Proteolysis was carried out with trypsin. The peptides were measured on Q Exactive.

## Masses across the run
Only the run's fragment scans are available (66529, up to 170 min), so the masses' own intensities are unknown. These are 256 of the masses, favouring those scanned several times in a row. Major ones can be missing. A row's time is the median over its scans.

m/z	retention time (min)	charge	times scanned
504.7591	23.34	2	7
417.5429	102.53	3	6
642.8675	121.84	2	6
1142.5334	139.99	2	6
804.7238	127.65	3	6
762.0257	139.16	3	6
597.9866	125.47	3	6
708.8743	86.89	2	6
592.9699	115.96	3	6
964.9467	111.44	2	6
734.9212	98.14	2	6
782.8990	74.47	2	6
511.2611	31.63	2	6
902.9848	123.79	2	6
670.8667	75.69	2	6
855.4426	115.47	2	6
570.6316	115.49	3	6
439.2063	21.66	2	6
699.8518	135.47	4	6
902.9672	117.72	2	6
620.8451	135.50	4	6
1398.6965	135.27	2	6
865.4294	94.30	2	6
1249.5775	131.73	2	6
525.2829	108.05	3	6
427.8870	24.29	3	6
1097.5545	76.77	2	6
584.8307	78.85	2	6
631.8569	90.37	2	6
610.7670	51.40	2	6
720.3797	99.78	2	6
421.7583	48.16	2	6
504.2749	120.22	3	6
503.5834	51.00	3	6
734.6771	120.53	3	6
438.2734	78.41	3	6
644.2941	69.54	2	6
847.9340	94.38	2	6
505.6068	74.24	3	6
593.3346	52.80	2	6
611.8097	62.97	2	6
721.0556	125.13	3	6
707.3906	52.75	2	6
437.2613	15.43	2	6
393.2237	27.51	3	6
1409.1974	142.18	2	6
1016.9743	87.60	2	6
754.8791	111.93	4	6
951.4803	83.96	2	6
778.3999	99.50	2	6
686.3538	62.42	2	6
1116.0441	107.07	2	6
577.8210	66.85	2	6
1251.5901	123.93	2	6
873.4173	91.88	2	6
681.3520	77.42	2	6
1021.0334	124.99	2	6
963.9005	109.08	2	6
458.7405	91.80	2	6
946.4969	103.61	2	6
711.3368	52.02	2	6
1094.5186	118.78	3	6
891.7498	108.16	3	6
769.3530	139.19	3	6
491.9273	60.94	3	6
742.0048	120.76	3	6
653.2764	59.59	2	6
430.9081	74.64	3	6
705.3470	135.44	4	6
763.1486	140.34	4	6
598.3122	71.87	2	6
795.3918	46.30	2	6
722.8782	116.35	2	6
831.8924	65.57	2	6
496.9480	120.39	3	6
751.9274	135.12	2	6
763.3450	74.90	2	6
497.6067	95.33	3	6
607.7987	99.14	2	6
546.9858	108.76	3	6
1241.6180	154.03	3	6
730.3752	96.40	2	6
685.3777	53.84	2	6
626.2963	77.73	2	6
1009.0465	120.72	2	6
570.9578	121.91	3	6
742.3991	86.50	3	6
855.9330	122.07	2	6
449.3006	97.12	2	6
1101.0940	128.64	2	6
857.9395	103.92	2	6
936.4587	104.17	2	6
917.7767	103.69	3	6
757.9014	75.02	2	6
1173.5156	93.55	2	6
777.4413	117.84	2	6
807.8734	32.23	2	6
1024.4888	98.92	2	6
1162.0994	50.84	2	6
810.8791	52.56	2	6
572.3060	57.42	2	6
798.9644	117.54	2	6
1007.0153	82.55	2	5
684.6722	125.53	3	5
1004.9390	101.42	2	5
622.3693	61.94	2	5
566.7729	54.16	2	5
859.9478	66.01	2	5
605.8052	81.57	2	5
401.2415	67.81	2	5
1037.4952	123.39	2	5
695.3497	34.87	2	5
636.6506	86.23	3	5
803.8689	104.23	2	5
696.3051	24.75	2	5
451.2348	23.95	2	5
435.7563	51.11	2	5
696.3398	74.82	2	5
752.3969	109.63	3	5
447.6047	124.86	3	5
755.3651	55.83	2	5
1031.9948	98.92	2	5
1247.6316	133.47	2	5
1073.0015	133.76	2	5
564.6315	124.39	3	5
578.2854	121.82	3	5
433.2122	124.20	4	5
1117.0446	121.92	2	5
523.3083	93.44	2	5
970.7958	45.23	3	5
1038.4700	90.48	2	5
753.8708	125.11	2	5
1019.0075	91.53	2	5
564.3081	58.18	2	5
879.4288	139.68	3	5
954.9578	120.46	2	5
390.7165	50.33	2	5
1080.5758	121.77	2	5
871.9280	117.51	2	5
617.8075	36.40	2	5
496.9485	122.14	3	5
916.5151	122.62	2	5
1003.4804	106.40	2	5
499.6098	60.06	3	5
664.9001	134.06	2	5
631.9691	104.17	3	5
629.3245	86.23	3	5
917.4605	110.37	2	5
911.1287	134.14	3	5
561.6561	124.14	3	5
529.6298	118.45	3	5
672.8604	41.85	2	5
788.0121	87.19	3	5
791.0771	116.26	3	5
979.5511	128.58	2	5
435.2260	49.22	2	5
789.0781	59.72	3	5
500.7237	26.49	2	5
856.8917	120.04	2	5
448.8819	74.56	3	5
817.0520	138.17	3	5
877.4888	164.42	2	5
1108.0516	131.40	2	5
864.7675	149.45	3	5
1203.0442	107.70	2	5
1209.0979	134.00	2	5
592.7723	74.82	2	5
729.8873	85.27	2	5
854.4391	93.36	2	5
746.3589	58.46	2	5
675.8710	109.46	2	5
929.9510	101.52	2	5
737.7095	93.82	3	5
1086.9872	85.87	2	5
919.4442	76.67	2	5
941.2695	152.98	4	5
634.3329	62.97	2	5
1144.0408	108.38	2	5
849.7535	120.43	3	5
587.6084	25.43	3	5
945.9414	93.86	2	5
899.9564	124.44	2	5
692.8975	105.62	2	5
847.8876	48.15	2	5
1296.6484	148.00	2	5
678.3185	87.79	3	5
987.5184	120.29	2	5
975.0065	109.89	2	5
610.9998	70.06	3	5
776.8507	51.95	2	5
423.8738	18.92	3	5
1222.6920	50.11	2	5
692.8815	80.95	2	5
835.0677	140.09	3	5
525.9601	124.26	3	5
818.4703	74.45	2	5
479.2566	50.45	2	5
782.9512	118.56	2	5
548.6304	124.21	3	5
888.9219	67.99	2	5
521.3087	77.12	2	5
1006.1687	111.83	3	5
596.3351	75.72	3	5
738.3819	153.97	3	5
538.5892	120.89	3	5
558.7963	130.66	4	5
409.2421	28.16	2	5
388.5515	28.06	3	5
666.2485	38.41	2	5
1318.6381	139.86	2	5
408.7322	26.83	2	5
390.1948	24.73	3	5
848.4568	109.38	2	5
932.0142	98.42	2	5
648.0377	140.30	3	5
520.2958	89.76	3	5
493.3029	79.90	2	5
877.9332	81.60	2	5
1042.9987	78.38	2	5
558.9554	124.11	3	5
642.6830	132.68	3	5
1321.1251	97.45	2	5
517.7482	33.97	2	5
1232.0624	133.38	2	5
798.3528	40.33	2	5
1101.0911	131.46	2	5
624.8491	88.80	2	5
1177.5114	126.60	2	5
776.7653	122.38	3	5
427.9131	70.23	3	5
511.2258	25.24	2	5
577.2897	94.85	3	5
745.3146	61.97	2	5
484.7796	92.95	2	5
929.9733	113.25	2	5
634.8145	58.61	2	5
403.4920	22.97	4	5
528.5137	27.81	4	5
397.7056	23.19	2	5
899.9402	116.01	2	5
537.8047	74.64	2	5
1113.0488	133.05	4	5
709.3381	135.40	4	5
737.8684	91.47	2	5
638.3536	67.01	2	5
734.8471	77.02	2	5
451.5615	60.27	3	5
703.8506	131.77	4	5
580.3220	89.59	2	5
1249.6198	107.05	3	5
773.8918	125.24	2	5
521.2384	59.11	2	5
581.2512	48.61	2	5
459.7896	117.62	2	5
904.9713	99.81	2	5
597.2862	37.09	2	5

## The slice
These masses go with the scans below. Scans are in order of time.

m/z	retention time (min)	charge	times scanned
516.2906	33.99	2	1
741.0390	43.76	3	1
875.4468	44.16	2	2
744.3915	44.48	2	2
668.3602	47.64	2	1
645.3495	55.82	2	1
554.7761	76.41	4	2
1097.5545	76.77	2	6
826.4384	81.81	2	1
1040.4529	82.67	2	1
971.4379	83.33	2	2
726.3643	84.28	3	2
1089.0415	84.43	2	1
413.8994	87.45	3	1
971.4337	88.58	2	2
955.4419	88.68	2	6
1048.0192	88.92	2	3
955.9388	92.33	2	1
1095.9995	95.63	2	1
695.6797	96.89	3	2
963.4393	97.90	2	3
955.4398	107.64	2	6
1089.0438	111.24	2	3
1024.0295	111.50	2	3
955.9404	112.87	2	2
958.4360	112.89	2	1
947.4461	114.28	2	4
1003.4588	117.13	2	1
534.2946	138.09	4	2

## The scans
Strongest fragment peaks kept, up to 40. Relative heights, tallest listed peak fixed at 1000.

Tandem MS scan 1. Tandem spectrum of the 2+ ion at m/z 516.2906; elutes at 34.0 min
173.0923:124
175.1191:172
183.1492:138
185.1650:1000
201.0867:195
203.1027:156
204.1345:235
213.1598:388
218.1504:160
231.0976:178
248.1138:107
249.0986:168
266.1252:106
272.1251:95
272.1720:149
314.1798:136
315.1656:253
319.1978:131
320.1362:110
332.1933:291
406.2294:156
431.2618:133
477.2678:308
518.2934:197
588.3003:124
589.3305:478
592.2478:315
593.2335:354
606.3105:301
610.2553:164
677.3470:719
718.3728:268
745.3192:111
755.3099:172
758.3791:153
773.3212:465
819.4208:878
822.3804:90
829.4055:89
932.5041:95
Marked peaks: 173.09 is EA-CO internal; 185.17 is a2; 201.09 is EA internal; 203.10 is TE-CO internal; 204.13 is y2; 213.16 is b2; 231.10 is TE internal; 314.18 is y3-H2O; 315.17 is y3-NH3; 332.19 is y3; 431.26 is y4; 518.29 is y5; 589.33 is y6; 718.37 is y7; 819.42 is y8; 932.50 is y9
Proposed peptide: VLTEASVQGK
Conf.: 99%

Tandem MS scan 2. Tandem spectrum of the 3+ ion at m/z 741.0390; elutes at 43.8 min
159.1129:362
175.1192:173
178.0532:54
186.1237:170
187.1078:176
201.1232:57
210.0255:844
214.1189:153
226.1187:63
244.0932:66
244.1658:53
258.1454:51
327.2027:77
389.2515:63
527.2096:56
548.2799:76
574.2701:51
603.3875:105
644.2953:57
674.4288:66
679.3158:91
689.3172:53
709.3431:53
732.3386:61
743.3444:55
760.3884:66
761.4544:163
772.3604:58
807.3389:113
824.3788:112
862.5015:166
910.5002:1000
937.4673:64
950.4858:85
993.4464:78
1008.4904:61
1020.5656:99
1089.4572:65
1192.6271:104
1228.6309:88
Marked peaks: 159.11 is a2; 175.12 is y1; 186.12 is y3-H2O++; 187.11 is b2; 244.09 is AGD internal; 258.15 is b3; 389.25 is y3; 603.39 is y5; 674.43 is y6; 761.45 is y7; 862.50 is y8; 1020.57 is y10; 1192.63 is y12
Proposed peptide: SVANKTNDQAGDGTTSATILTR
Conf.: 90%

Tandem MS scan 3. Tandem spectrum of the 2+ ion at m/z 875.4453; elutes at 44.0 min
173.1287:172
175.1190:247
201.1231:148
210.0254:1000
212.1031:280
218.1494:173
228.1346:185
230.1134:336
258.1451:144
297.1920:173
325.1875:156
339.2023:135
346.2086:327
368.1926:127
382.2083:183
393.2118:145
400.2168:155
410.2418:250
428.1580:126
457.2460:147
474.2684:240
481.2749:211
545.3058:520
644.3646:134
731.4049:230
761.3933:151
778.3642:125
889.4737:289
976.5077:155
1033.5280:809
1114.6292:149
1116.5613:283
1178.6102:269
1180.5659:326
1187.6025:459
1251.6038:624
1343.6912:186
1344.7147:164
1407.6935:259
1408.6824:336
Marked peaks: 201.12 is y2-NH3; 212.10 is b3-H2O; 218.15 is y2; 228.13 is GVA internal; 230.11 is b3; 258.15 is SIG internal; 325.19 is b4-H2O; 346.21 is y4; 382.21 is b5-H2O; 400.22 is b5; 457.25 is y5-NH3; 474.27 is y5; 481.27 is b6-H2O; 545.31 is y6; 644.36 is y7; 731.40 is y8; 889.47 is y10; 976.51 is y11; 1033.53 is y12; 1116.56 is y13-CH4SO; 1180.57 is y13; 1187.60 is y14-CH4SO; 1251.60 is y14; 1343.69 is y16-CH4SO; 1407.69 is y16
Proposed peptide: AASIGVAM(+15.99)GSGTSVAQGAAK
Conf.: 99%

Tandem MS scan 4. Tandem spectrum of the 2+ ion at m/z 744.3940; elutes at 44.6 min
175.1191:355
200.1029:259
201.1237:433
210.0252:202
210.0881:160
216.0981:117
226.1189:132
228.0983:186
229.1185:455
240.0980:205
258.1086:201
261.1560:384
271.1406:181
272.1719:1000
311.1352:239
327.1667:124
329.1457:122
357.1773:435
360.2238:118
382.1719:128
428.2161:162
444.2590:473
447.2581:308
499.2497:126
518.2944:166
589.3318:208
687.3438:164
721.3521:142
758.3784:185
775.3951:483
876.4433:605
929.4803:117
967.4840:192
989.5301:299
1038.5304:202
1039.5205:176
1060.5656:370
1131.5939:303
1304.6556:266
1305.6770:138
Marked peaks: 200.10 is QA internal; 201.12 is a2; 229.12 is b2; 240.10 is EQ-H2O internal; 258.11 is EQ internal; 261.16 is y2; 271.14 is QAA internal; 311.14 is EQA-H2O internal; 329.15 is EQA internal; 357.18 is b3; 360.22 is y3; 428.22 is b4; 447.26 is y4; 499.25 is b5; 518.29 is y5; 589.33 is y6; 775.40 is y8; 876.44 is y9; 989.53 is y10; 1060.57 is y11; 1131.59 is y12
Proposed peptide: VEQAALTGEAASVNK
Conf.: 99%

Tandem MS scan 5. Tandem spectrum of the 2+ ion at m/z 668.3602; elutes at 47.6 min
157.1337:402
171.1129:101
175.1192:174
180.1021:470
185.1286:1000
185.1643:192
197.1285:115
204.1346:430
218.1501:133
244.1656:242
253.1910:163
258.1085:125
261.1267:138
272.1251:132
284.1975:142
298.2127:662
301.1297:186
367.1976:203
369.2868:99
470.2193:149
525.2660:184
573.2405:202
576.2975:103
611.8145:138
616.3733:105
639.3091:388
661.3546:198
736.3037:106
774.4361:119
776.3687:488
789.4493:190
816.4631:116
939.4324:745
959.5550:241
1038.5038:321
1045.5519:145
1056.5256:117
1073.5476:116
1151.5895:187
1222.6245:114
Marked peaks: 157.13 is a2; 185.13 is b2; 204.13 is y2; 284.20 is ALV internal; 298.21 is b3; 301.13 is YH internal; 367.20 is y3; 470.22 is y8++; 525.27 is y5; 576.30 is y10++; 611.81 is y11++; 639.31 is y6; 776.37 is y7; 939.43 is y8; 1038.50 is y9; 1151.59 is y10; 1222.62 is y11
Proposed peptide: IALVYHNSAYGK
Conf.: 99%

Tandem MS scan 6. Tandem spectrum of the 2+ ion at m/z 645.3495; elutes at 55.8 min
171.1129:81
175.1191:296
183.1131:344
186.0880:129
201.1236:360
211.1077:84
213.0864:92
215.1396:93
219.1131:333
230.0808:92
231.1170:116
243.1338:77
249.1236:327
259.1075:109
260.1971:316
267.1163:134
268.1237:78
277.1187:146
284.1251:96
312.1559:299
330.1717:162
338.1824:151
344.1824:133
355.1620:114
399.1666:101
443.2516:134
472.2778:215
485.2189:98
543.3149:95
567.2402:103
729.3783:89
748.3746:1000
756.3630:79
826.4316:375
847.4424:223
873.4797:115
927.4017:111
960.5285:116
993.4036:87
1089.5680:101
Marked peaks: 175.12 is y1; 183.11 is b2-H2O; 201.12 is b2; 215.14 is EL-CO internal; 243.13 is EL internal; 312.16 is b3-H2O; 338.18 is y2; 344.18 is TEL internal; 443.25 is b4; 748.37 is y7; 847.44 is y8; 960.53 is y9; 1089.57 is y10
Proposed peptide: VTELVPNGAAYR
Conf.: 99%

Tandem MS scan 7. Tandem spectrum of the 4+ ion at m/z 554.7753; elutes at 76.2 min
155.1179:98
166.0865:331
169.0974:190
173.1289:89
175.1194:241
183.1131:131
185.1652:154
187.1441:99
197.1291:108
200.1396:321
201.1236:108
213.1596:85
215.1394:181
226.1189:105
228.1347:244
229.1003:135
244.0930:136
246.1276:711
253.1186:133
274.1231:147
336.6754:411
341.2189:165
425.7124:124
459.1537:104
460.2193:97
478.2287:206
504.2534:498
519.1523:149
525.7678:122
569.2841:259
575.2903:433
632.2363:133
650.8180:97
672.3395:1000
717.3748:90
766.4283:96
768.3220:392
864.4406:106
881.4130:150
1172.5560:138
Marked peaks: no assignments
Proposed peptide: none found

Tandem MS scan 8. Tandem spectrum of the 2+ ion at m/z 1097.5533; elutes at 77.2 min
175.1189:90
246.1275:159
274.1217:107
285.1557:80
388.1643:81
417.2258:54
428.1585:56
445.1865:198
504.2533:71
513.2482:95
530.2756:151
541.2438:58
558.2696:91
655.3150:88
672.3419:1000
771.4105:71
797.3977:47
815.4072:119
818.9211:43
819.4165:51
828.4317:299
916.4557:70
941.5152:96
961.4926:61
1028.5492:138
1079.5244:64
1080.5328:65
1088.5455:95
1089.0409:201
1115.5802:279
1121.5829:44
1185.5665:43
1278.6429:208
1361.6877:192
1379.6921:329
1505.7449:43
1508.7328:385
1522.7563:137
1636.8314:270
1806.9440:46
Marked peaks: 175.12 is y1; 246.13 is a2; 274.12 is b2; 285.16 is LNG internal; 388.16 is b3; 428.16 is b4-NH3; 445.19 is b4; 504.25 is y5; 530.28 is a5; 541.24 is b5-NH3; 558.27 is b5; 655.32 is y7-NH3; 672.34 is y7; 771.41 is y8; 797.40 is b7-H2O; 815.41 is b7; 818.92 is y16++; 819.42 is y16++ M+1; 828.43 is y9; 916.46 is b8; 941.52 is y10; 1028.55 is y11; 1079.52 is b9; 1080.53 is b9 M+1; 1088.55 is precursor-H2O++; 1089.04 is precursor-NH3++; 1115.58 is y12; 1278.64 is y13; 1361.69 is y14-H2O; 1379.69 is y14; 1508.73 is y15; 1522.76 is b14; 1636.83 is y16; 1806.94 is y18
Proposed peptide: C(+57.02)LNGLKETYSSLGVPASGNAR
Conf.: 99%

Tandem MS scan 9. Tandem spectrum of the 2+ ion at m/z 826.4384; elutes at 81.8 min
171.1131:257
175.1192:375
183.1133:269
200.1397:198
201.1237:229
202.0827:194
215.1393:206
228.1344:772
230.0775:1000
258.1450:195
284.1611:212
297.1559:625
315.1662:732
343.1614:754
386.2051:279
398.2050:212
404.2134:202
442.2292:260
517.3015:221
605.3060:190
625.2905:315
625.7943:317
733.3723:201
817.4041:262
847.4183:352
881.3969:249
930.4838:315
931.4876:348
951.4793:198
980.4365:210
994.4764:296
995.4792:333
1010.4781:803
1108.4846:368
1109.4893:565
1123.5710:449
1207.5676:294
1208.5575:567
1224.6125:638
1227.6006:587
Marked peaks: no assignments
Proposed peptide: no peptide assigned

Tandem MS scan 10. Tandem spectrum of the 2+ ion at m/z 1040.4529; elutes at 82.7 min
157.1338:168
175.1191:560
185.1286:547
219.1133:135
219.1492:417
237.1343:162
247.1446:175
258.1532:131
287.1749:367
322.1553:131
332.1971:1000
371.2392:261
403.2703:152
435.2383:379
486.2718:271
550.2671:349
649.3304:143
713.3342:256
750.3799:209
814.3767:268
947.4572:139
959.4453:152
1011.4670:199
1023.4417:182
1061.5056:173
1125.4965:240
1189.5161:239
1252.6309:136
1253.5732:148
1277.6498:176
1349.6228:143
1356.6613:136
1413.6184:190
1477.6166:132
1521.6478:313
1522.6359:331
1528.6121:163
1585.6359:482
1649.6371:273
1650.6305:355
Marked peaks: 157.13 is a2; 175.12 is y1; 185.13 is b2; 219.11 is AF internal; 219.15 is FV-CO internal; 247.14 is FV internal; 322.16 is y2; 332.20 is b3; 371.24 is y3-CH4SO; 435.24 is y3; 550.27 is y4; 649.33 is y5-CH4SO; 713.33 is y5; 750.38 is y6-CH4SO; 814.38 is y6; 1125.50 is y9-CH4SO; 1528.61 is y12-CH4SO; 1585.64 is y13-CH4SO; 1649.64 is y13; 1650.63 is y13 M+1
Proposed peptide: LAFVGDC(+57.02)QNNM(+15.99)TYDLM(+15.99)R
Conf.: 99%

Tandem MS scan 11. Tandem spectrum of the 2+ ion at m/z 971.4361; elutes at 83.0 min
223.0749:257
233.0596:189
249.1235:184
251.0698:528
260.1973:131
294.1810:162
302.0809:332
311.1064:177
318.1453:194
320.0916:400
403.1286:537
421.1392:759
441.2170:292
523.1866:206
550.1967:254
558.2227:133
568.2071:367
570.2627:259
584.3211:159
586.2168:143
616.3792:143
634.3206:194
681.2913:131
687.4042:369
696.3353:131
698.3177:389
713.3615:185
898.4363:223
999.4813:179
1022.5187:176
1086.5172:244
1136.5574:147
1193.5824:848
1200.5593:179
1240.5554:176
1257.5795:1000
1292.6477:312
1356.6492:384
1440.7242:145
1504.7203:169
Marked peaks: 223.07 is a2; 233.06 is b2-H2O; 249.12 is TF internal; 251.07 is b2; 294.18 is y2; 320.09 is b3-H2O; 421.14 is b4-H2O; 441.22 is y3; 558.22 is a5; 568.21 is b5-H2O; 570.26 is y4; 586.22 is b5; 634.32 is y5-CH4SO; 681.29 is y5-NH3; 698.32 is y5; 898.44 is y7; 999.48 is y8; 1022.52 is y9-CH4SO; 1086.52 is y9; 1136.56 is y10-CH4SO; 1193.58 is y11-CH4SO; 1200.56 is y10; 1240.56 is y11-NH3; 1257.58 is y11; 1292.65 is y12-CH4SO; 1356.65 is y12
Proposed peptide: M(+31.99)SSTFVGNSTSIQEM(+15.99)FK
Conf.: 90%

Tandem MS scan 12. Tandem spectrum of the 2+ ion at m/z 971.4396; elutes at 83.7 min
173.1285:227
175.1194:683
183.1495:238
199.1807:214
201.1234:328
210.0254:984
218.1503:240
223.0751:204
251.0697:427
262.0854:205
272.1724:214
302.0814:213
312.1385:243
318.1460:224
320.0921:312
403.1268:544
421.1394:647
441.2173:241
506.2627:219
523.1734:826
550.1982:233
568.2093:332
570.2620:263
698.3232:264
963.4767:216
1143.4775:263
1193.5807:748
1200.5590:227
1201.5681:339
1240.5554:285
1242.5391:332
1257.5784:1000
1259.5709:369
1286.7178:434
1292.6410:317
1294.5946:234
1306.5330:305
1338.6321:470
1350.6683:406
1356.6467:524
Marked peaks: 223.08 is a2; 251.07 is b2; 320.09 is b3-H2O; 421.14 is b4-H2O; 441.22 is y3; 506.26 is y4-CH4SO; 568.21 is b5-H2O; 570.26 is y4; 698.32 is y5; 1193.58 is y11-CH4SO; 1200.56 is y10; 1240.56 is y11-NH3; 1257.58 is y11; 1338.63 is y12-H2O; 1356.65 is y12
Proposed peptide: M(+31.99)SSTFVGNSTSIQEM(+15.99)FK
Conf.: 40%
Alternative assignments: something else, 60%

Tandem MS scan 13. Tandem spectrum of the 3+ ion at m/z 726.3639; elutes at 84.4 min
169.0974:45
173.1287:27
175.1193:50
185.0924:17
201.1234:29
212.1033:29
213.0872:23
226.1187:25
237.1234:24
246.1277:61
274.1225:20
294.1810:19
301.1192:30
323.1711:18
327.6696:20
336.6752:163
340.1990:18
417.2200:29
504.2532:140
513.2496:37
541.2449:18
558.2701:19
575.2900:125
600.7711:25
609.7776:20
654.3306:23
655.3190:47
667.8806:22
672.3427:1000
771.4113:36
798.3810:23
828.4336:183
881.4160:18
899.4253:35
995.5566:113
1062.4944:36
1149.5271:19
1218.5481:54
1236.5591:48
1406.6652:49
Against scan 8, the neutral mass is about 17.02 Da lighter. The peaks in common include scan 8's b2, y1, y5, y7, y8 and y9. Shifted by that mass: that scan's b5 to 541.24, b7 to 798.38, b8 to 899.43, b9 to 1062.49.
Marked peaks: 169.10 is PA internal; 173.13 is SL-CO internal; 175.12 is y1; 201.12 is SL internal; 246.13 is a2; 274.12 is b2; 327.67 is y7-H2O++; 336.68 is y7++; 417.22 is y4; 504.25 is y5; 513.25 is a5; 541.24 is b5; 575.29 is y6; 609.78 is b11-H2O++; 654.33 is y7-H2O; 655.32 is y7-NH3; 672.34 is y7; 771.41 is y8; 798.38 is b7; 828.43 is y9; 881.42 is b8-H2O; 899.43 is b8; 1062.49 is b9; 1149.53 is b10; 1218.55 is b11-H2O; 1236.56 is b11; 1406.67 is b13
Proposed peptide: C(+57.02)LN(-17.03)GLKETYSSLGVPASGNAR
Conf.: 60%
Alternative assignments: something else, 40%

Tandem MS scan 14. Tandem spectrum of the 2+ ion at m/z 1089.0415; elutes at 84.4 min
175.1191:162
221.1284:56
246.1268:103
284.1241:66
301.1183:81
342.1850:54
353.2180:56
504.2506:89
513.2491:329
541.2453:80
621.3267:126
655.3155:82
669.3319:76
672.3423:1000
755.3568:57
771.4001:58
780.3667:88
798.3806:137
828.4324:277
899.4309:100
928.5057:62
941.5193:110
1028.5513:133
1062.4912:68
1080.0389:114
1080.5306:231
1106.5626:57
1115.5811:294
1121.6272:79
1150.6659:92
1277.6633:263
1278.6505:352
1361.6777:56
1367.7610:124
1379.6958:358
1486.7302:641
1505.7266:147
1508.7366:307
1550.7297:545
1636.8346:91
Against scan 8, the neutral mass is about 17.02 Da lighter. Shared peaks include scan 8's y9, y10, y11, y12, y13, y14, y15 and y16. Moved by the same mass: scan 8's b5 to 541.25, b7 to 798.38, b8 to 899.43, b9 to 1062.49, b14 to 1505.73.
Marked peaks: 175.12 is y1; 246.13 is a2; 504.25 is y5; 513.25 is a5; 541.25 is b5; 655.32 is y7-NH3; 669.33 is b6; 672.34 is y7; 780.37 is b7-H2O; 798.38 is b7; 828.43 is y9; 899.43 is b8; 941.52 is y10; 1028.55 is y11; 1062.49 is b9; 1080.04 is precursor-H2O++; 1080.53 is precursor-NH3++; 1115.58 is y12; 1278.65 is y13; 1361.68 is y14-H2O; 1379.70 is y14; 1505.73 is b14; 1508.74 is y15; 1636.83 is y16
Proposed peptide: C(+57.02)LN(-17.03)GLKETYSSLGVPASGNAR
Conf.: 70%
Alternative assignments: something else, 30%

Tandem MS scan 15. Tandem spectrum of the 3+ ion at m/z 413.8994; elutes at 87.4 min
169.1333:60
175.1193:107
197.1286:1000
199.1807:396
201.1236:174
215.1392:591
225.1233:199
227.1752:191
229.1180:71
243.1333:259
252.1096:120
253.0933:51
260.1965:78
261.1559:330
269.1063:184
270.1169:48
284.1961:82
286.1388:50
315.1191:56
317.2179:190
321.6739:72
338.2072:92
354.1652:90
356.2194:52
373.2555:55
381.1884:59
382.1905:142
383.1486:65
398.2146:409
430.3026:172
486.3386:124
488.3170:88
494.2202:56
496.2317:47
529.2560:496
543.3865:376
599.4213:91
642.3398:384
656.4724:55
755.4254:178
Marked peaks: 199.18 is LL-CO internal; 215.14 is a2; 225.12 is b2-H2O; 227.18 is LL internal; 243.13 is b2; 252.11 is HN internal; 261.16 is y2; 269.11 is MH internal; 321.67 is y5++; 338.21 is LEL-H2O internal; 354.17 is b3-H2O; 356.22 is LEL internal; 381.19 is y3-NH3; 382.19 is LMH internal; 383.15 is MHN internal; 398.21 is y3; 496.23 is LMHN internal; 529.26 is y4; 642.34 is y5; 755.43 is y6
Proposed peptide: ELELLLMHNK
Conf.: 99%

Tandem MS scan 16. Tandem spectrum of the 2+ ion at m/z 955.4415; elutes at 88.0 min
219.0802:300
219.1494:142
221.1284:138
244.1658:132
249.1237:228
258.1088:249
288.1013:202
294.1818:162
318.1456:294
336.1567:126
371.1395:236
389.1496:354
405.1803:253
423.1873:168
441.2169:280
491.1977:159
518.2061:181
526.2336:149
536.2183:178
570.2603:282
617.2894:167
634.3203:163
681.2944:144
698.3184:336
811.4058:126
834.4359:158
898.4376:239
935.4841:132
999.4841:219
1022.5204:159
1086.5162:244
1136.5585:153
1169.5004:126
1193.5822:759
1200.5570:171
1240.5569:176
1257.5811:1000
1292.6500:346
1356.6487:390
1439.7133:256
Against scan 11, the neutral mass is about 31.99 Da lighter. The peaks in common include that scan's y4, y5, y7, y8, y9, y10, y11 and y12. Moved by the same mass: scan 11's b2 to 219.08.
Marked peaks: 219.08 is b2; 221.13 is TF-CO internal; 249.12 is TF internal; 258.11 is QE internal; 288.10 is b3-H2O; 294.18 is y2; 318.15 is STF-H2O internal; 336.16 is STF internal; 389.15 is b4-H2O; 423.19 is SSTF internal; 441.22 is y3; 536.22 is b5-H2O; 570.26 is y4; 634.32 is y5-CH4SO; 681.29 is y5-NH3; 698.32 is y5; 811.41 is y6; 834.44 is y7-CH4SO; 898.44 is y7; 935.48 is y8-CH4SO; 999.48 is y8; 1022.52 is y9-CH4SO; 1086.52 is y9; 1136.56 is y10-CH4SO; 1193.58 is y11-CH4SO; 1200.56 is y10; 1240.56 is y11-NH3; 1257.58 is y11; 1292.65 is y12-CH4SO; 1356.65 is y12; 1439.71 is y13-CH4SO
Proposed peptide: MSSTFVGNSTSIQEM(+15.99)FK
Conf.: 99%

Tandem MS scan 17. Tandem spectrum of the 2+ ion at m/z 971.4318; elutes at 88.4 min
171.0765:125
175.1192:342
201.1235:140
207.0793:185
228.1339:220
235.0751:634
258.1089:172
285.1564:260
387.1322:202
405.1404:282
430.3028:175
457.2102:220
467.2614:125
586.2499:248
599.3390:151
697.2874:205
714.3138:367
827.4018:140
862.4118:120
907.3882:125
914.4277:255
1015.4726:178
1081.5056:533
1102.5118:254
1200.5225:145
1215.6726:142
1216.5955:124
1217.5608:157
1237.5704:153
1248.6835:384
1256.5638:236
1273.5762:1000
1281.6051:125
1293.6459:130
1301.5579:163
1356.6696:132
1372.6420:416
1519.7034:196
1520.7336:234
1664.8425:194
Marked peaks: 171.08 is b2-CH4SO; 201.12 is SI internal; 207.08 is a2; 235.08 is b2; 258.11 is b3-CH4SO; 405.14 is b4-H2O; 457.21 is y3; 586.25 is y4; 697.29 is y5-NH3; 714.31 is y5; 827.40 is y6; 914.43 is y7; 1015.47 is y8; 1102.51 is y9; 1256.56 is y11-NH3; 1273.58 is y11; 1372.64 is y12; 1519.70 is y13
Proposed peptide: M(+15.99)SSTFVGNSTSIQEM(+31.99)FK
Conf.: 90%

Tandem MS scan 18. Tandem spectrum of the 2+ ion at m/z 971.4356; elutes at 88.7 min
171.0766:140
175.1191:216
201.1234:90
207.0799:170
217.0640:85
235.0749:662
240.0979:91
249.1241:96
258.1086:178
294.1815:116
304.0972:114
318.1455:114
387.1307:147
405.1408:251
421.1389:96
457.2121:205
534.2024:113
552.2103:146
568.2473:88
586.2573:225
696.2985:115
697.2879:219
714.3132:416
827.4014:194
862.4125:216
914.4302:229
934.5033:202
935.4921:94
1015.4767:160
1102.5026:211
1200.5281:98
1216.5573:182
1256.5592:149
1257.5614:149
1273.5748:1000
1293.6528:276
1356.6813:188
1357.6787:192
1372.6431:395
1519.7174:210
The same precursor as scan 17 and at about the same time. The peaks in common include scan 17's y5, y6, y7, y8, y9, y11, y12 and y13.
Marked peaks: 171.08 is b2-CH4SO; 201.12 is SI internal; 207.08 is a2; 217.06 is b2-H2O; 235.07 is b2; 249.12 is TF internal; 258.11 is b3-CH4SO; 294.18 is y2; 304.10 is b3-H2O; 405.14 is b4-H2O; 421.14 is QEM(+31.99) internal; 457.21 is y3; 552.21 is b5-H2O; 568.25 is y4-H2O; 586.26 is y4; 696.30 is y5-H2O; 697.29 is y5-NH3; 714.31 is y5; 827.40 is y6; 914.43 is y7; 1015.48 is y8; 1102.50 is y9; 1216.56 is y10; 1256.56 is y11-NH3; 1257.56 is y11-NH3 M+1; 1273.57 is y11; 1372.64 is y12; 1519.72 is y13
Proposed peptide: M(+15.99)SSTFVGNSTSIQEM(+31.99)FK
Conf.: 90%

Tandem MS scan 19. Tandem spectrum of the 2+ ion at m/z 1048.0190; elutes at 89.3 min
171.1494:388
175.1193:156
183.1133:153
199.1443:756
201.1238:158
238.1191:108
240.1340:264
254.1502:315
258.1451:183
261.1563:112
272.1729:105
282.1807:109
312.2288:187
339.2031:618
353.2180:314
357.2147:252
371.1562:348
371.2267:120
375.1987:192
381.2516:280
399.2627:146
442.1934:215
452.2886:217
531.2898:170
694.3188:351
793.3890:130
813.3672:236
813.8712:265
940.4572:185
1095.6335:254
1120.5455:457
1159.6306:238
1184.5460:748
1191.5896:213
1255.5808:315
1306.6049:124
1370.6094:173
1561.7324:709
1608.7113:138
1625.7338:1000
Marked peaks: 171.15 is a2; 183.11 is IS-H2O internal; 199.14 is b2; 201.12 is IS internal; 261.16 is y2; 312.23 is b3; 371.16 is PSAD internal; 371.23 is VISA internal; 375.20 is y3; 381.25 is b4-H2O; 399.26 is b4; 442.19 is PSADA internal; 452.29 is b5-H2O; 531.29 is y5; 694.32 is y6; 793.39 is y7; 813.37 is y15++; 813.87 is y15++ M+1; 940.46 is y8; 1120.55 is y10-CH4SO; 1184.55 is y10; 1191.59 is y11-CH4SO; 1255.58 is y11; 1306.60 is y12-CH4SO; 1370.61 is y12; 1561.73 is y15-CH4SO; 1608.71 is y15-NH3; 1625.73 is y15
Proposed peptide: VVISAPSADAPM(+15.99)FVM(+31.99)GVNNK
Conf.: 70%
Alternative assignments: VVISAPSADAP(+15.99)MFVM(+31.99)GVNNK, 20%

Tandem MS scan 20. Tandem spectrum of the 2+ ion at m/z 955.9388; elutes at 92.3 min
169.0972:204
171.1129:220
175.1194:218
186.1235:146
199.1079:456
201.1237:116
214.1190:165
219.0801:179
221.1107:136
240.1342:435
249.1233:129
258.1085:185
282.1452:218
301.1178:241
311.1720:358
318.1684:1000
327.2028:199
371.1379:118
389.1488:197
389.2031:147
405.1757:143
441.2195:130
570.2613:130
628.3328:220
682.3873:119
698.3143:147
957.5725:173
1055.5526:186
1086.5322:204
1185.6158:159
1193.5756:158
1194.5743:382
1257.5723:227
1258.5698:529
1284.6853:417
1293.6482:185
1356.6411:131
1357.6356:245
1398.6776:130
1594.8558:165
Relative to scan 16, this peptide measures about 0.99 Da heavier. Shared peaks include that scan's b2, y3, y4, y5 and y9. Shifted by that mass: that scan's y11 to 1258.57, y12 to 1357.64.
Marked peaks: 219.08 is b2; 389.15 is b4-H2O; 441.22 is y3; 570.26 is y4; 698.31 is y5; 1086.53 is y9; 1194.57 is y11-CH4SO; 1258.57 is y11; 1357.64 is y12
Proposed peptide: MSSTFVGN(+0.98)STSIQEM(+15.99)FK
Conf.: 85%
Alternative assignments: something else, 15%

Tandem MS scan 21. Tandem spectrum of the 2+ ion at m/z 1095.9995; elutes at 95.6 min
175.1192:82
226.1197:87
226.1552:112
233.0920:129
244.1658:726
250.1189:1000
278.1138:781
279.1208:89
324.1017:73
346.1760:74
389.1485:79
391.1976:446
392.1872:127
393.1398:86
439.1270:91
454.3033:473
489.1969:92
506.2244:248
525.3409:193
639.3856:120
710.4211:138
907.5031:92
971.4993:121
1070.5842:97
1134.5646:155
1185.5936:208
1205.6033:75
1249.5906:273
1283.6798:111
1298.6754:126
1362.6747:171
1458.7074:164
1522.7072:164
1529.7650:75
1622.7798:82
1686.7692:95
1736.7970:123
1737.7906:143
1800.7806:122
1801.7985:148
Marked peaks: 226.16 is y2-H2O; 244.17 is y2; 250.12 is a2; 278.11 is b2; 324.10 is YC(+57.02) internal; 389.15 is C(+57.02)ID internal; 391.20 is b3; 393.14 is DYN internal; 439.13 is DYC(+57.02) internal; 454.30 is y4; 489.20 is b4-NH3; 506.22 is b4; 971.50 is y9; 1134.56 is y10; 1249.59 is y11; 1362.67 is y12; 1522.71 is y13; 1800.78 is y15; 1801.80 is y15 M+1
Proposed peptide: NYIDYC(+57.02)IDYNMANSPLPK
Conf.: 99%

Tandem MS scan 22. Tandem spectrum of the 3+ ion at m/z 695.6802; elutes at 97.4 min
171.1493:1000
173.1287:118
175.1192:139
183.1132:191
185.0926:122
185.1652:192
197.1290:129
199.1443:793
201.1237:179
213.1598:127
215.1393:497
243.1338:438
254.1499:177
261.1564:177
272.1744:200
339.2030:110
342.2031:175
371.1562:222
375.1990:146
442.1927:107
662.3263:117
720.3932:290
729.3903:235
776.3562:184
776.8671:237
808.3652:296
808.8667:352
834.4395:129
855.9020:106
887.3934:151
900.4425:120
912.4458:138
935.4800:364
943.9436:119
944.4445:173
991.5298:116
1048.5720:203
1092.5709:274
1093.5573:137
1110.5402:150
Marked peaks: 171.15 is a2; 199.14 is b2; 261.16 is y2; 375.20 is y3; 662.33 is y6; 808.37 is y15++; 808.87 is y15++ M+1; 887.39 is y17++; 943.94 is y18++; 944.44 is y18++ M+1
Proposed peptide: VVISAPSADAPM(+15.99)FVMGVNNK with a sodium ion in place of a proton (+21.982 Da); the site is not settled
Conf.: 35%
Alternative assignments: something else, 65%

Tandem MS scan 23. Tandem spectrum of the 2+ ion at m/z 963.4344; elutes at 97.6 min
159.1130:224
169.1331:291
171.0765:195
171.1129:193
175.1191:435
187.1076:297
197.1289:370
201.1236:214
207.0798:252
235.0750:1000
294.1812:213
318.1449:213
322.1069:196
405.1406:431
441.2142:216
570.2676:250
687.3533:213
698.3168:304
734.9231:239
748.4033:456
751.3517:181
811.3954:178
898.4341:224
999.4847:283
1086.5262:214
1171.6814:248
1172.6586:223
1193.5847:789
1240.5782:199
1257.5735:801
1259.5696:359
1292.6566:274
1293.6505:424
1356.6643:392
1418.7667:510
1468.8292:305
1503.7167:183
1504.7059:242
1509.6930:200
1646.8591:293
Against scan 16, the neutral mass is about 15.99 Da heavier. The peaks in common include scan 16's y4, y5, y6, y7, y8, y9, y11 and y12.
Marked peaks: 171.08 is b2-CH4SO; 201.12 is SI internal; 207.08 is a2; 235.08 is b2; 294.18 is y2; 322.11 is b3; 405.14 is b4-H2O; 441.21 is y3; 570.27 is y4; 698.32 is y5; 811.40 is y6; 898.43 is y7; 999.48 is y8; 1086.53 is y9; 1193.58 is y11-CH4SO; 1257.57 is y11; 1292.66 is y12-CH4SO; 1293.65 is y12-CH4SO M+1; 1356.66 is y12; 1503.72 is y13
Proposed peptide: M(+15.99)SSTFVGNSTSIQEM(+15.99)FK
Conf.: 99%

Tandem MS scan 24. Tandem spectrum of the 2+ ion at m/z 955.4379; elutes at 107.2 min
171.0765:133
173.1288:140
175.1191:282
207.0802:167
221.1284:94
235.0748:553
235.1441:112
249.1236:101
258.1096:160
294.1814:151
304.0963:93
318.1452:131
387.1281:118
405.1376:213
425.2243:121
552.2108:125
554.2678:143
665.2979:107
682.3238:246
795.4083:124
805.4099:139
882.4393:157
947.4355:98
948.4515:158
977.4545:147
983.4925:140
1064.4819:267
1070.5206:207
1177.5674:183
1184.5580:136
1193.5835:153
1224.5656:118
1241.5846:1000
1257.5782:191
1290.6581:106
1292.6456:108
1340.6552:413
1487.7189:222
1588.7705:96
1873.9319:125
Relative to scan 23, this peptide measures about 15.99 Da lighter. Shared peaks include that scan's b2 and y2. Shifted by that mass: scan 23's y3 to 425.22, y4 to 554.27, y5 to 682.32, y6 to 795.41, y7 to 882.44.
Marked peaks: 171.08 is b2-CH4SO; 207.08 is a2; 221.13 is TF-CO internal; 235.07 is b2; 249.12 is TF internal; 258.11 is b3-CH4SO; 294.18 is y2; 304.10 is b3-H2O; 425.22 is y3; 552.21 is b5-H2O; 554.27 is y4; 665.30 is y5-NH3; 682.32 is y5; 795.41 is y6; 882.44 is y7; 983.49 is y8; 1070.52 is y9; 1184.56 is y10; 1224.57 is y11-NH3; 1241.58 is y11; 1340.66 is y12; 1487.72 is y13; 1588.77 is y14
Proposed peptide: M(+15.99)SSTFVGNSTSIQEMFK
Conf.: 99%

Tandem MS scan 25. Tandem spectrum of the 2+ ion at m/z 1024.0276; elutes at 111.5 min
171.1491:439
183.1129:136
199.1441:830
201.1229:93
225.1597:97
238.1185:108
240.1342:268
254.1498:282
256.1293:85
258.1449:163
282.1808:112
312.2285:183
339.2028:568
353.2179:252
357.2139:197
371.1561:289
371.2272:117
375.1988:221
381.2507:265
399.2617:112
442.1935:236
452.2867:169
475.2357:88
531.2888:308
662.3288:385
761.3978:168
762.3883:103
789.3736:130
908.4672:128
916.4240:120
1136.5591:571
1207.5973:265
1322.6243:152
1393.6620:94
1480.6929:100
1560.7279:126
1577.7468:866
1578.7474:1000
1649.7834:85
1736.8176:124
Marked peaks: 171.15 is a2; 183.11 is IS-H2O internal; 199.14 is b2; 201.12 is IS internal; 238.12 is SAP-H2O internal; 256.13 is SAP internal; 312.23 is b3; 371.16 is PSAD internal; 371.23 is VISA internal; 375.20 is y3; 381.25 is b4-H2O; 399.26 is b4; 442.19 is PSADA internal; 452.29 is b5-H2O; 475.24 is PMFV internal; 531.29 is y5; 662.33 is y6; 761.40 is y7; 789.37 is y15++; 908.47 is y8; 1136.56 is y10; 1207.60 is y11; 1322.62 is y12; 1393.66 is y13; 1480.69 is y14; 1560.73 is y15-NH3; 1577.75 is y15; 1578.75 is y15 M+1
Proposed peptide: VVISAPSADAPMFVMGVNNK
Conf.: 99%

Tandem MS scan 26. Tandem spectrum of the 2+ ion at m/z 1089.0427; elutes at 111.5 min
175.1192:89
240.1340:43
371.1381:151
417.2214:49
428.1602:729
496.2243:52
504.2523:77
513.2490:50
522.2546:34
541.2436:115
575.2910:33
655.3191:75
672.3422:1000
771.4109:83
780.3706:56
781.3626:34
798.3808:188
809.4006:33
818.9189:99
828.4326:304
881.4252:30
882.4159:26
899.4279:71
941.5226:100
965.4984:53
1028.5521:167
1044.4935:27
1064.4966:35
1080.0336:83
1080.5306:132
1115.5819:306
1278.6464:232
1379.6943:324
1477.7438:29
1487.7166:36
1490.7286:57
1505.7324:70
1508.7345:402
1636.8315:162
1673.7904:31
Relative to scan 8, this peptide measures about 17.02 Da lighter. The peaks in common include scan 8's y10, y11, y12, y13, y14, y15, y16 and y16++. Shifted by that mass: that scan's b3 to 371.14, b4 to 428.16, b5 to 541.24, b7 to 798.38, b8 to 899.43.
Marked peaks: 175.12 is y1; 371.14 is b3; 417.22 is y4; 428.16 is b4; 504.25 is y5; 513.25 is a5; 522.25 is KETY internal; 541.24 is b5; 575.29 is y6; 655.32 is y7-NH3; 672.34 is y7; 771.41 is y8; 780.37 is b7-H2O; 781.36 is b7-NH3; 798.38 is b7; 818.92 is y16++; 828.43 is y9; 881.43 is b8-H2O; 899.43 is b8; 941.52 is y10; 1028.55 is y11; 1080.03 is precursor-H2O++; 1080.53 is precursor-NH3++; 1115.58 is y12; 1278.65 is y13; 1379.69 is y14; 1477.74 is a14; 1487.72 is b14-H2O; 1490.73 is y15-H2O; 1505.73 is b14; 1508.73 is y15; 1636.83 is y16
Proposed peptide: C(+39.99)LNGLKETYSSLGVPASGNAR
Conf.: 70%
Alternative assignments: something else, 30%

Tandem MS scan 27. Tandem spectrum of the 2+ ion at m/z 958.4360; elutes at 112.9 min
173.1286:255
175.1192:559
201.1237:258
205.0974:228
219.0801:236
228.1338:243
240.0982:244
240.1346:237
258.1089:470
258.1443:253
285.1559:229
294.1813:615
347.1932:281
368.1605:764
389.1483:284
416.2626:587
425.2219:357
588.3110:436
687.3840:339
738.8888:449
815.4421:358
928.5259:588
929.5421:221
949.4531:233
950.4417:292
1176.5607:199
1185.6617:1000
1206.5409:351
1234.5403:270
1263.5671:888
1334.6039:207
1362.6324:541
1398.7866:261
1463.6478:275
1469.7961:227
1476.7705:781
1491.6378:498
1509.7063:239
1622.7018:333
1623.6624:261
Marked peaks: 219.08 is b2; 294.18 is y2; 389.15 is b4-H2O; 425.22 is y3; 1206.54 is y10; 1263.57 is y11; 1362.63 is y12; 1463.65 is a14; 1491.64 is b14; 1509.71 is y13
Proposed peptide: MSSTFVGNSTSIQEMFK plus a sodium ion in place of a proton (+21.982 Da), site not determined
Conf.: 40%
Alternative assignments: something else, 60%

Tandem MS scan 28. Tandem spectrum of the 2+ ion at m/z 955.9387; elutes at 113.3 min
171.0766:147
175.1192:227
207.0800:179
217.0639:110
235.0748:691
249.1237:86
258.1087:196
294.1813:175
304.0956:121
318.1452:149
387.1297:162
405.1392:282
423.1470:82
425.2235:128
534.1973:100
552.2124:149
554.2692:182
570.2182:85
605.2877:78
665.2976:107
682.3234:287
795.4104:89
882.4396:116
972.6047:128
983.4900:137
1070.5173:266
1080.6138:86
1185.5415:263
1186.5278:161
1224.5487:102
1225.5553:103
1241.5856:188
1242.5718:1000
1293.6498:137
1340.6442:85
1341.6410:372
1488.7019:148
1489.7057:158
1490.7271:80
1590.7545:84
Against scan 24, this peptide measures about 1.00 Da heavier. Recurring here: that scan's y2, y3, y4, y5, y6, y7, y8 and y9. Moved by the same mass: that scan's y10 to 1185.54, y11 to 1242.57, y12 to 1341.64, y13 to 1488.70.
Marked peaks: 171.08 is b2-CH4SO; 207.08 is a2; 217.06 is b2-H2O; 235.07 is b2; 249.12 is TF internal; 258.11 is b3-CH4SO; 294.18 is y2; 304.10 is b3-H2O; 405.14 is b4-H2O; 423.15 is b4; 425.22 is y3; 552.21 is b5-H2O; 554.27 is y4; 570.22 is b5; 665.30 is y5-NH3; 682.32 is y5; 795.41 is y6; 882.44 is y7; 983.49 is y8; 1070.52 is y9; 1185.54 is y10; 1224.55 is y11-H2O; 1225.56 is y11-NH3; 1242.57 is y11; 1341.64 is y12; 1488.70 is y13; 1489.71 is y13 M+1
Proposed peptide: M(+15.99)SSTFVGN(+0.98)STSIQEMFK
Conf.: 98%

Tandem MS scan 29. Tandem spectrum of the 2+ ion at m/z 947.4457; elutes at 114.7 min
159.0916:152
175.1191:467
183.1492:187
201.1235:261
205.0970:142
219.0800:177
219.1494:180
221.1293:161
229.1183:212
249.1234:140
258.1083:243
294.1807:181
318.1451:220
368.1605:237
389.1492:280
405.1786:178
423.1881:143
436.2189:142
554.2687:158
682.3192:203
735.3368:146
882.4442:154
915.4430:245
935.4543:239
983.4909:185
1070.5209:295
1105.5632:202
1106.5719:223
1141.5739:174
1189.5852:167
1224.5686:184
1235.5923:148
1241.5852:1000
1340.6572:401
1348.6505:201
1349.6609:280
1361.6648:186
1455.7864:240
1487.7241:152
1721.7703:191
Relative to scan 24, the neutral mass is about 15.98 Da lighter. Recurring here: that scan's y4, y5, y7, y8, y9, y11, y12 and y13.
Marked peaks: 219.08 is b2; 294.18 is y2; 389.15 is b4-H2O; 423.19 is SSTF internal; 554.27 is y4; 682.32 is y5; 882.44 is y7; 983.49 is y8; 1070.52 is y9; 1224.57 is y11-NH3; 1241.59 is y11; 1340.66 is y12; 1487.72 is y13
Proposed peptide: MSSTFVGNSTSIQEMFK
Conf.: 99%

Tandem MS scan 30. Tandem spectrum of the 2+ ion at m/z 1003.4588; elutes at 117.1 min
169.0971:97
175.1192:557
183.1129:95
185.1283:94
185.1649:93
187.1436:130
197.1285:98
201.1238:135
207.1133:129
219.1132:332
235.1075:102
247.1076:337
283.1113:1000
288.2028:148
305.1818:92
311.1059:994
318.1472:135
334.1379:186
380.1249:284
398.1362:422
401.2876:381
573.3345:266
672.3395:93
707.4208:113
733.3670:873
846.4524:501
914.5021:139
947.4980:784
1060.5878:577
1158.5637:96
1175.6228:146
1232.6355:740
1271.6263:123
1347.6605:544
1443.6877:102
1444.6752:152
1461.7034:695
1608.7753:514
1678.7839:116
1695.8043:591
Marked peaks: no assignments
Proposed peptide: unidentified

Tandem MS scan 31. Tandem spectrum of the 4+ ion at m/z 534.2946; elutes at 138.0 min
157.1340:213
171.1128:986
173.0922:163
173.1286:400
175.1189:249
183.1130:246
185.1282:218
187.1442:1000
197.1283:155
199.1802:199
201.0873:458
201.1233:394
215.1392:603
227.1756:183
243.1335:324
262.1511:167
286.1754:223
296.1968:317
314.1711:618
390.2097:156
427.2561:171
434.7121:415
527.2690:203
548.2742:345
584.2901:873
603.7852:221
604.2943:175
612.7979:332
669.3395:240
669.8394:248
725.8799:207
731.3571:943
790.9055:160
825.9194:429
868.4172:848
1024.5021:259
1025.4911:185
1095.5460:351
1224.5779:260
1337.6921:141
Marked peaks: 157.13 is LA-CO internal; 171.11 is b2; 173.09 is AE-CO internal; 173.13 is VT-CO internal; 175.12 is y1; 183.11 is VT-H2O internal; 185.13 is LA internal; 187.14 is TL-CO internal; 197.13 is TL-H2O internal; 199.18 is LL-CO internal; 201.09 is AE internal; 201.12 is VT internal; 215.14 is TL internal; 227.18 is LL internal; 243.13 is EL internal; 262.15 is y2; 286.18 is TLA internal; 314.17 is LAE internal; 390.21 is y3; 427.26 is LAEL internal; 434.71 is y7++; 527.27 is y4; 548.27 is y10++; 584.29 is y5; 612.80 is y11++; 669.34 is y12++; 669.84 is y12++ M+1; 725.88 is y13++; 731.36 is y6; 825.92 is y15++; 868.42 is y7; 1024.50 is y9; 1095.55 is y10; 1224.58 is y11
Proposed peptide: AVVTLAELLEAGVHFGHQSR
Conf.: 99%

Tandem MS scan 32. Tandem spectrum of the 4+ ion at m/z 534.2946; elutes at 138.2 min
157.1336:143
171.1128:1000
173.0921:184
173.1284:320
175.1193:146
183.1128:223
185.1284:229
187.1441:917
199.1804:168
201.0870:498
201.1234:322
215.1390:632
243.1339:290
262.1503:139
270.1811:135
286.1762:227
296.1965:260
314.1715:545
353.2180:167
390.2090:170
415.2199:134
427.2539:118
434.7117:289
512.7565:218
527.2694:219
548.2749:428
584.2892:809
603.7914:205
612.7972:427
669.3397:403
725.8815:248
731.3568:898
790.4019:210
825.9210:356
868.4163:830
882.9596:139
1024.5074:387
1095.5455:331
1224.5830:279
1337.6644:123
Same precursor as scan 31 and at about the same time. Recurring here: scan 31's y9, y10, y10++, y11, y11++, y12++, y13++ and y15++.
Marked peaks: 157.13 is LA-CO internal; 171.11 is b2; 173.09 is AE-CO internal; 173.13 is VT-CO internal; 175.12 is y1; 183.11 is VT-H2O internal; 185.13 is LA internal; 187.14 is TL-CO internal; 201.09 is AE internal; 201.12 is VT internal; 215.14 is TL internal; 243.13 is EL internal; 262.15 is y2; 270.18 is b3; 286.18 is TLA internal; 314.17 is LAE internal; 353.22 is b4-H2O; 390.21 is y3; 415.22 is TLAE internal; 427.25 is LAEL internal; 434.71 is y7++; 512.76 is y9++; 527.27 is y4; 548.27 is y10++; 584.29 is y5; 603.79 is y11-H2O++; 612.80 is y11++; 669.34 is y12++; 725.88 is y13++; 731.36 is y6; 790.40 is y14++; 825.92 is y15++; 868.42 is y7; 1024.51 is y9; 1095.55 is y10; 1224.58 is y11; 1337.66 is y12
Proposed peptide: AVVTLAELLEAGVHFGHQSR
Conf.: 99%

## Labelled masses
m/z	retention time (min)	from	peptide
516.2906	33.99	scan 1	VLTEASVQGK
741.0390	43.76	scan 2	SVANKTNDQAGDGTTSATILTR
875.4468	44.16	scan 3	AASIGVAM(+15.99)GSGTSVAQGAAK
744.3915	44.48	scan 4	VEQAALTGEAASVNK
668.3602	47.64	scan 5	IALVYHNSAYGK
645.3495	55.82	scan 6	VTELVPNGAAYR
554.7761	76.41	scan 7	not assigned
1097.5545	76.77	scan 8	C(+57.02)LNGLKETYSSLGVPASGNAR
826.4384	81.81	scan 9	not assigned
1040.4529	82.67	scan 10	LAFVGDC(+57.02)QNNM(+15.99)TYDLM(+15.99)R
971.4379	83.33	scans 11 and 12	M(+31.99)SSTFVGNSTSIQEM(+15.99)FK
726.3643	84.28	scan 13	C(+57.02)LN(-17.03)GLKETYSSLGVPASGNAR (uncertain)
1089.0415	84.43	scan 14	C(+57.02)LN(-17.03)GLKETYSSLGVPASGNAR (uncertain)
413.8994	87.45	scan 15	ELELLLMHNK
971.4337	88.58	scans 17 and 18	M(+15.99)SSTFVGNSTSIQEM(+31.99)FK
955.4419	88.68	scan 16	MSSTFVGNSTSIQEM(+15.99)FK
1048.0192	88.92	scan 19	VVISAPSADAPM(+15.99)FVM(+31.99)GVNNK (site uncertain)
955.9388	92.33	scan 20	MSSTFVGN(+0.98)STSIQEM(+15.99)FK
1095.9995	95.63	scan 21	NYIDYC(+57.02)IDYNMANSPLPK
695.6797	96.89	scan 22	VVISAPSADAPM(+15.99)FVMGVNNK and a sodium ion in place of a proton (+21.982 Da), position not fixed by the fragments (only a guess)
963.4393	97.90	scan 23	M(+15.99)SSTFVGNSTSIQEM(+15.99)FK
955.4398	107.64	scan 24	M(+15.99)SSTFVGNSTSIQEMFK
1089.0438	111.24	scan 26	C(+39.99)LNGLKETYSSLGVPASGNAR (uncertain)
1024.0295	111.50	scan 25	VVISAPSADAPMFVMGVNNK
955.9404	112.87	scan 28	M(+15.99)SSTFVGN(+0.98)STSIQEMFK
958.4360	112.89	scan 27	MSSTFVGNSTSIQEMFK and a sodium ion in place of a proton (+21.982 Da), position not fixed by the fragments (only a guess)
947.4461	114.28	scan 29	MSSTFVGNSTSIQEMFK
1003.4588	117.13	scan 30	not assigned
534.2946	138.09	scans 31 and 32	AVVTLAELLEAGVHFGHQSR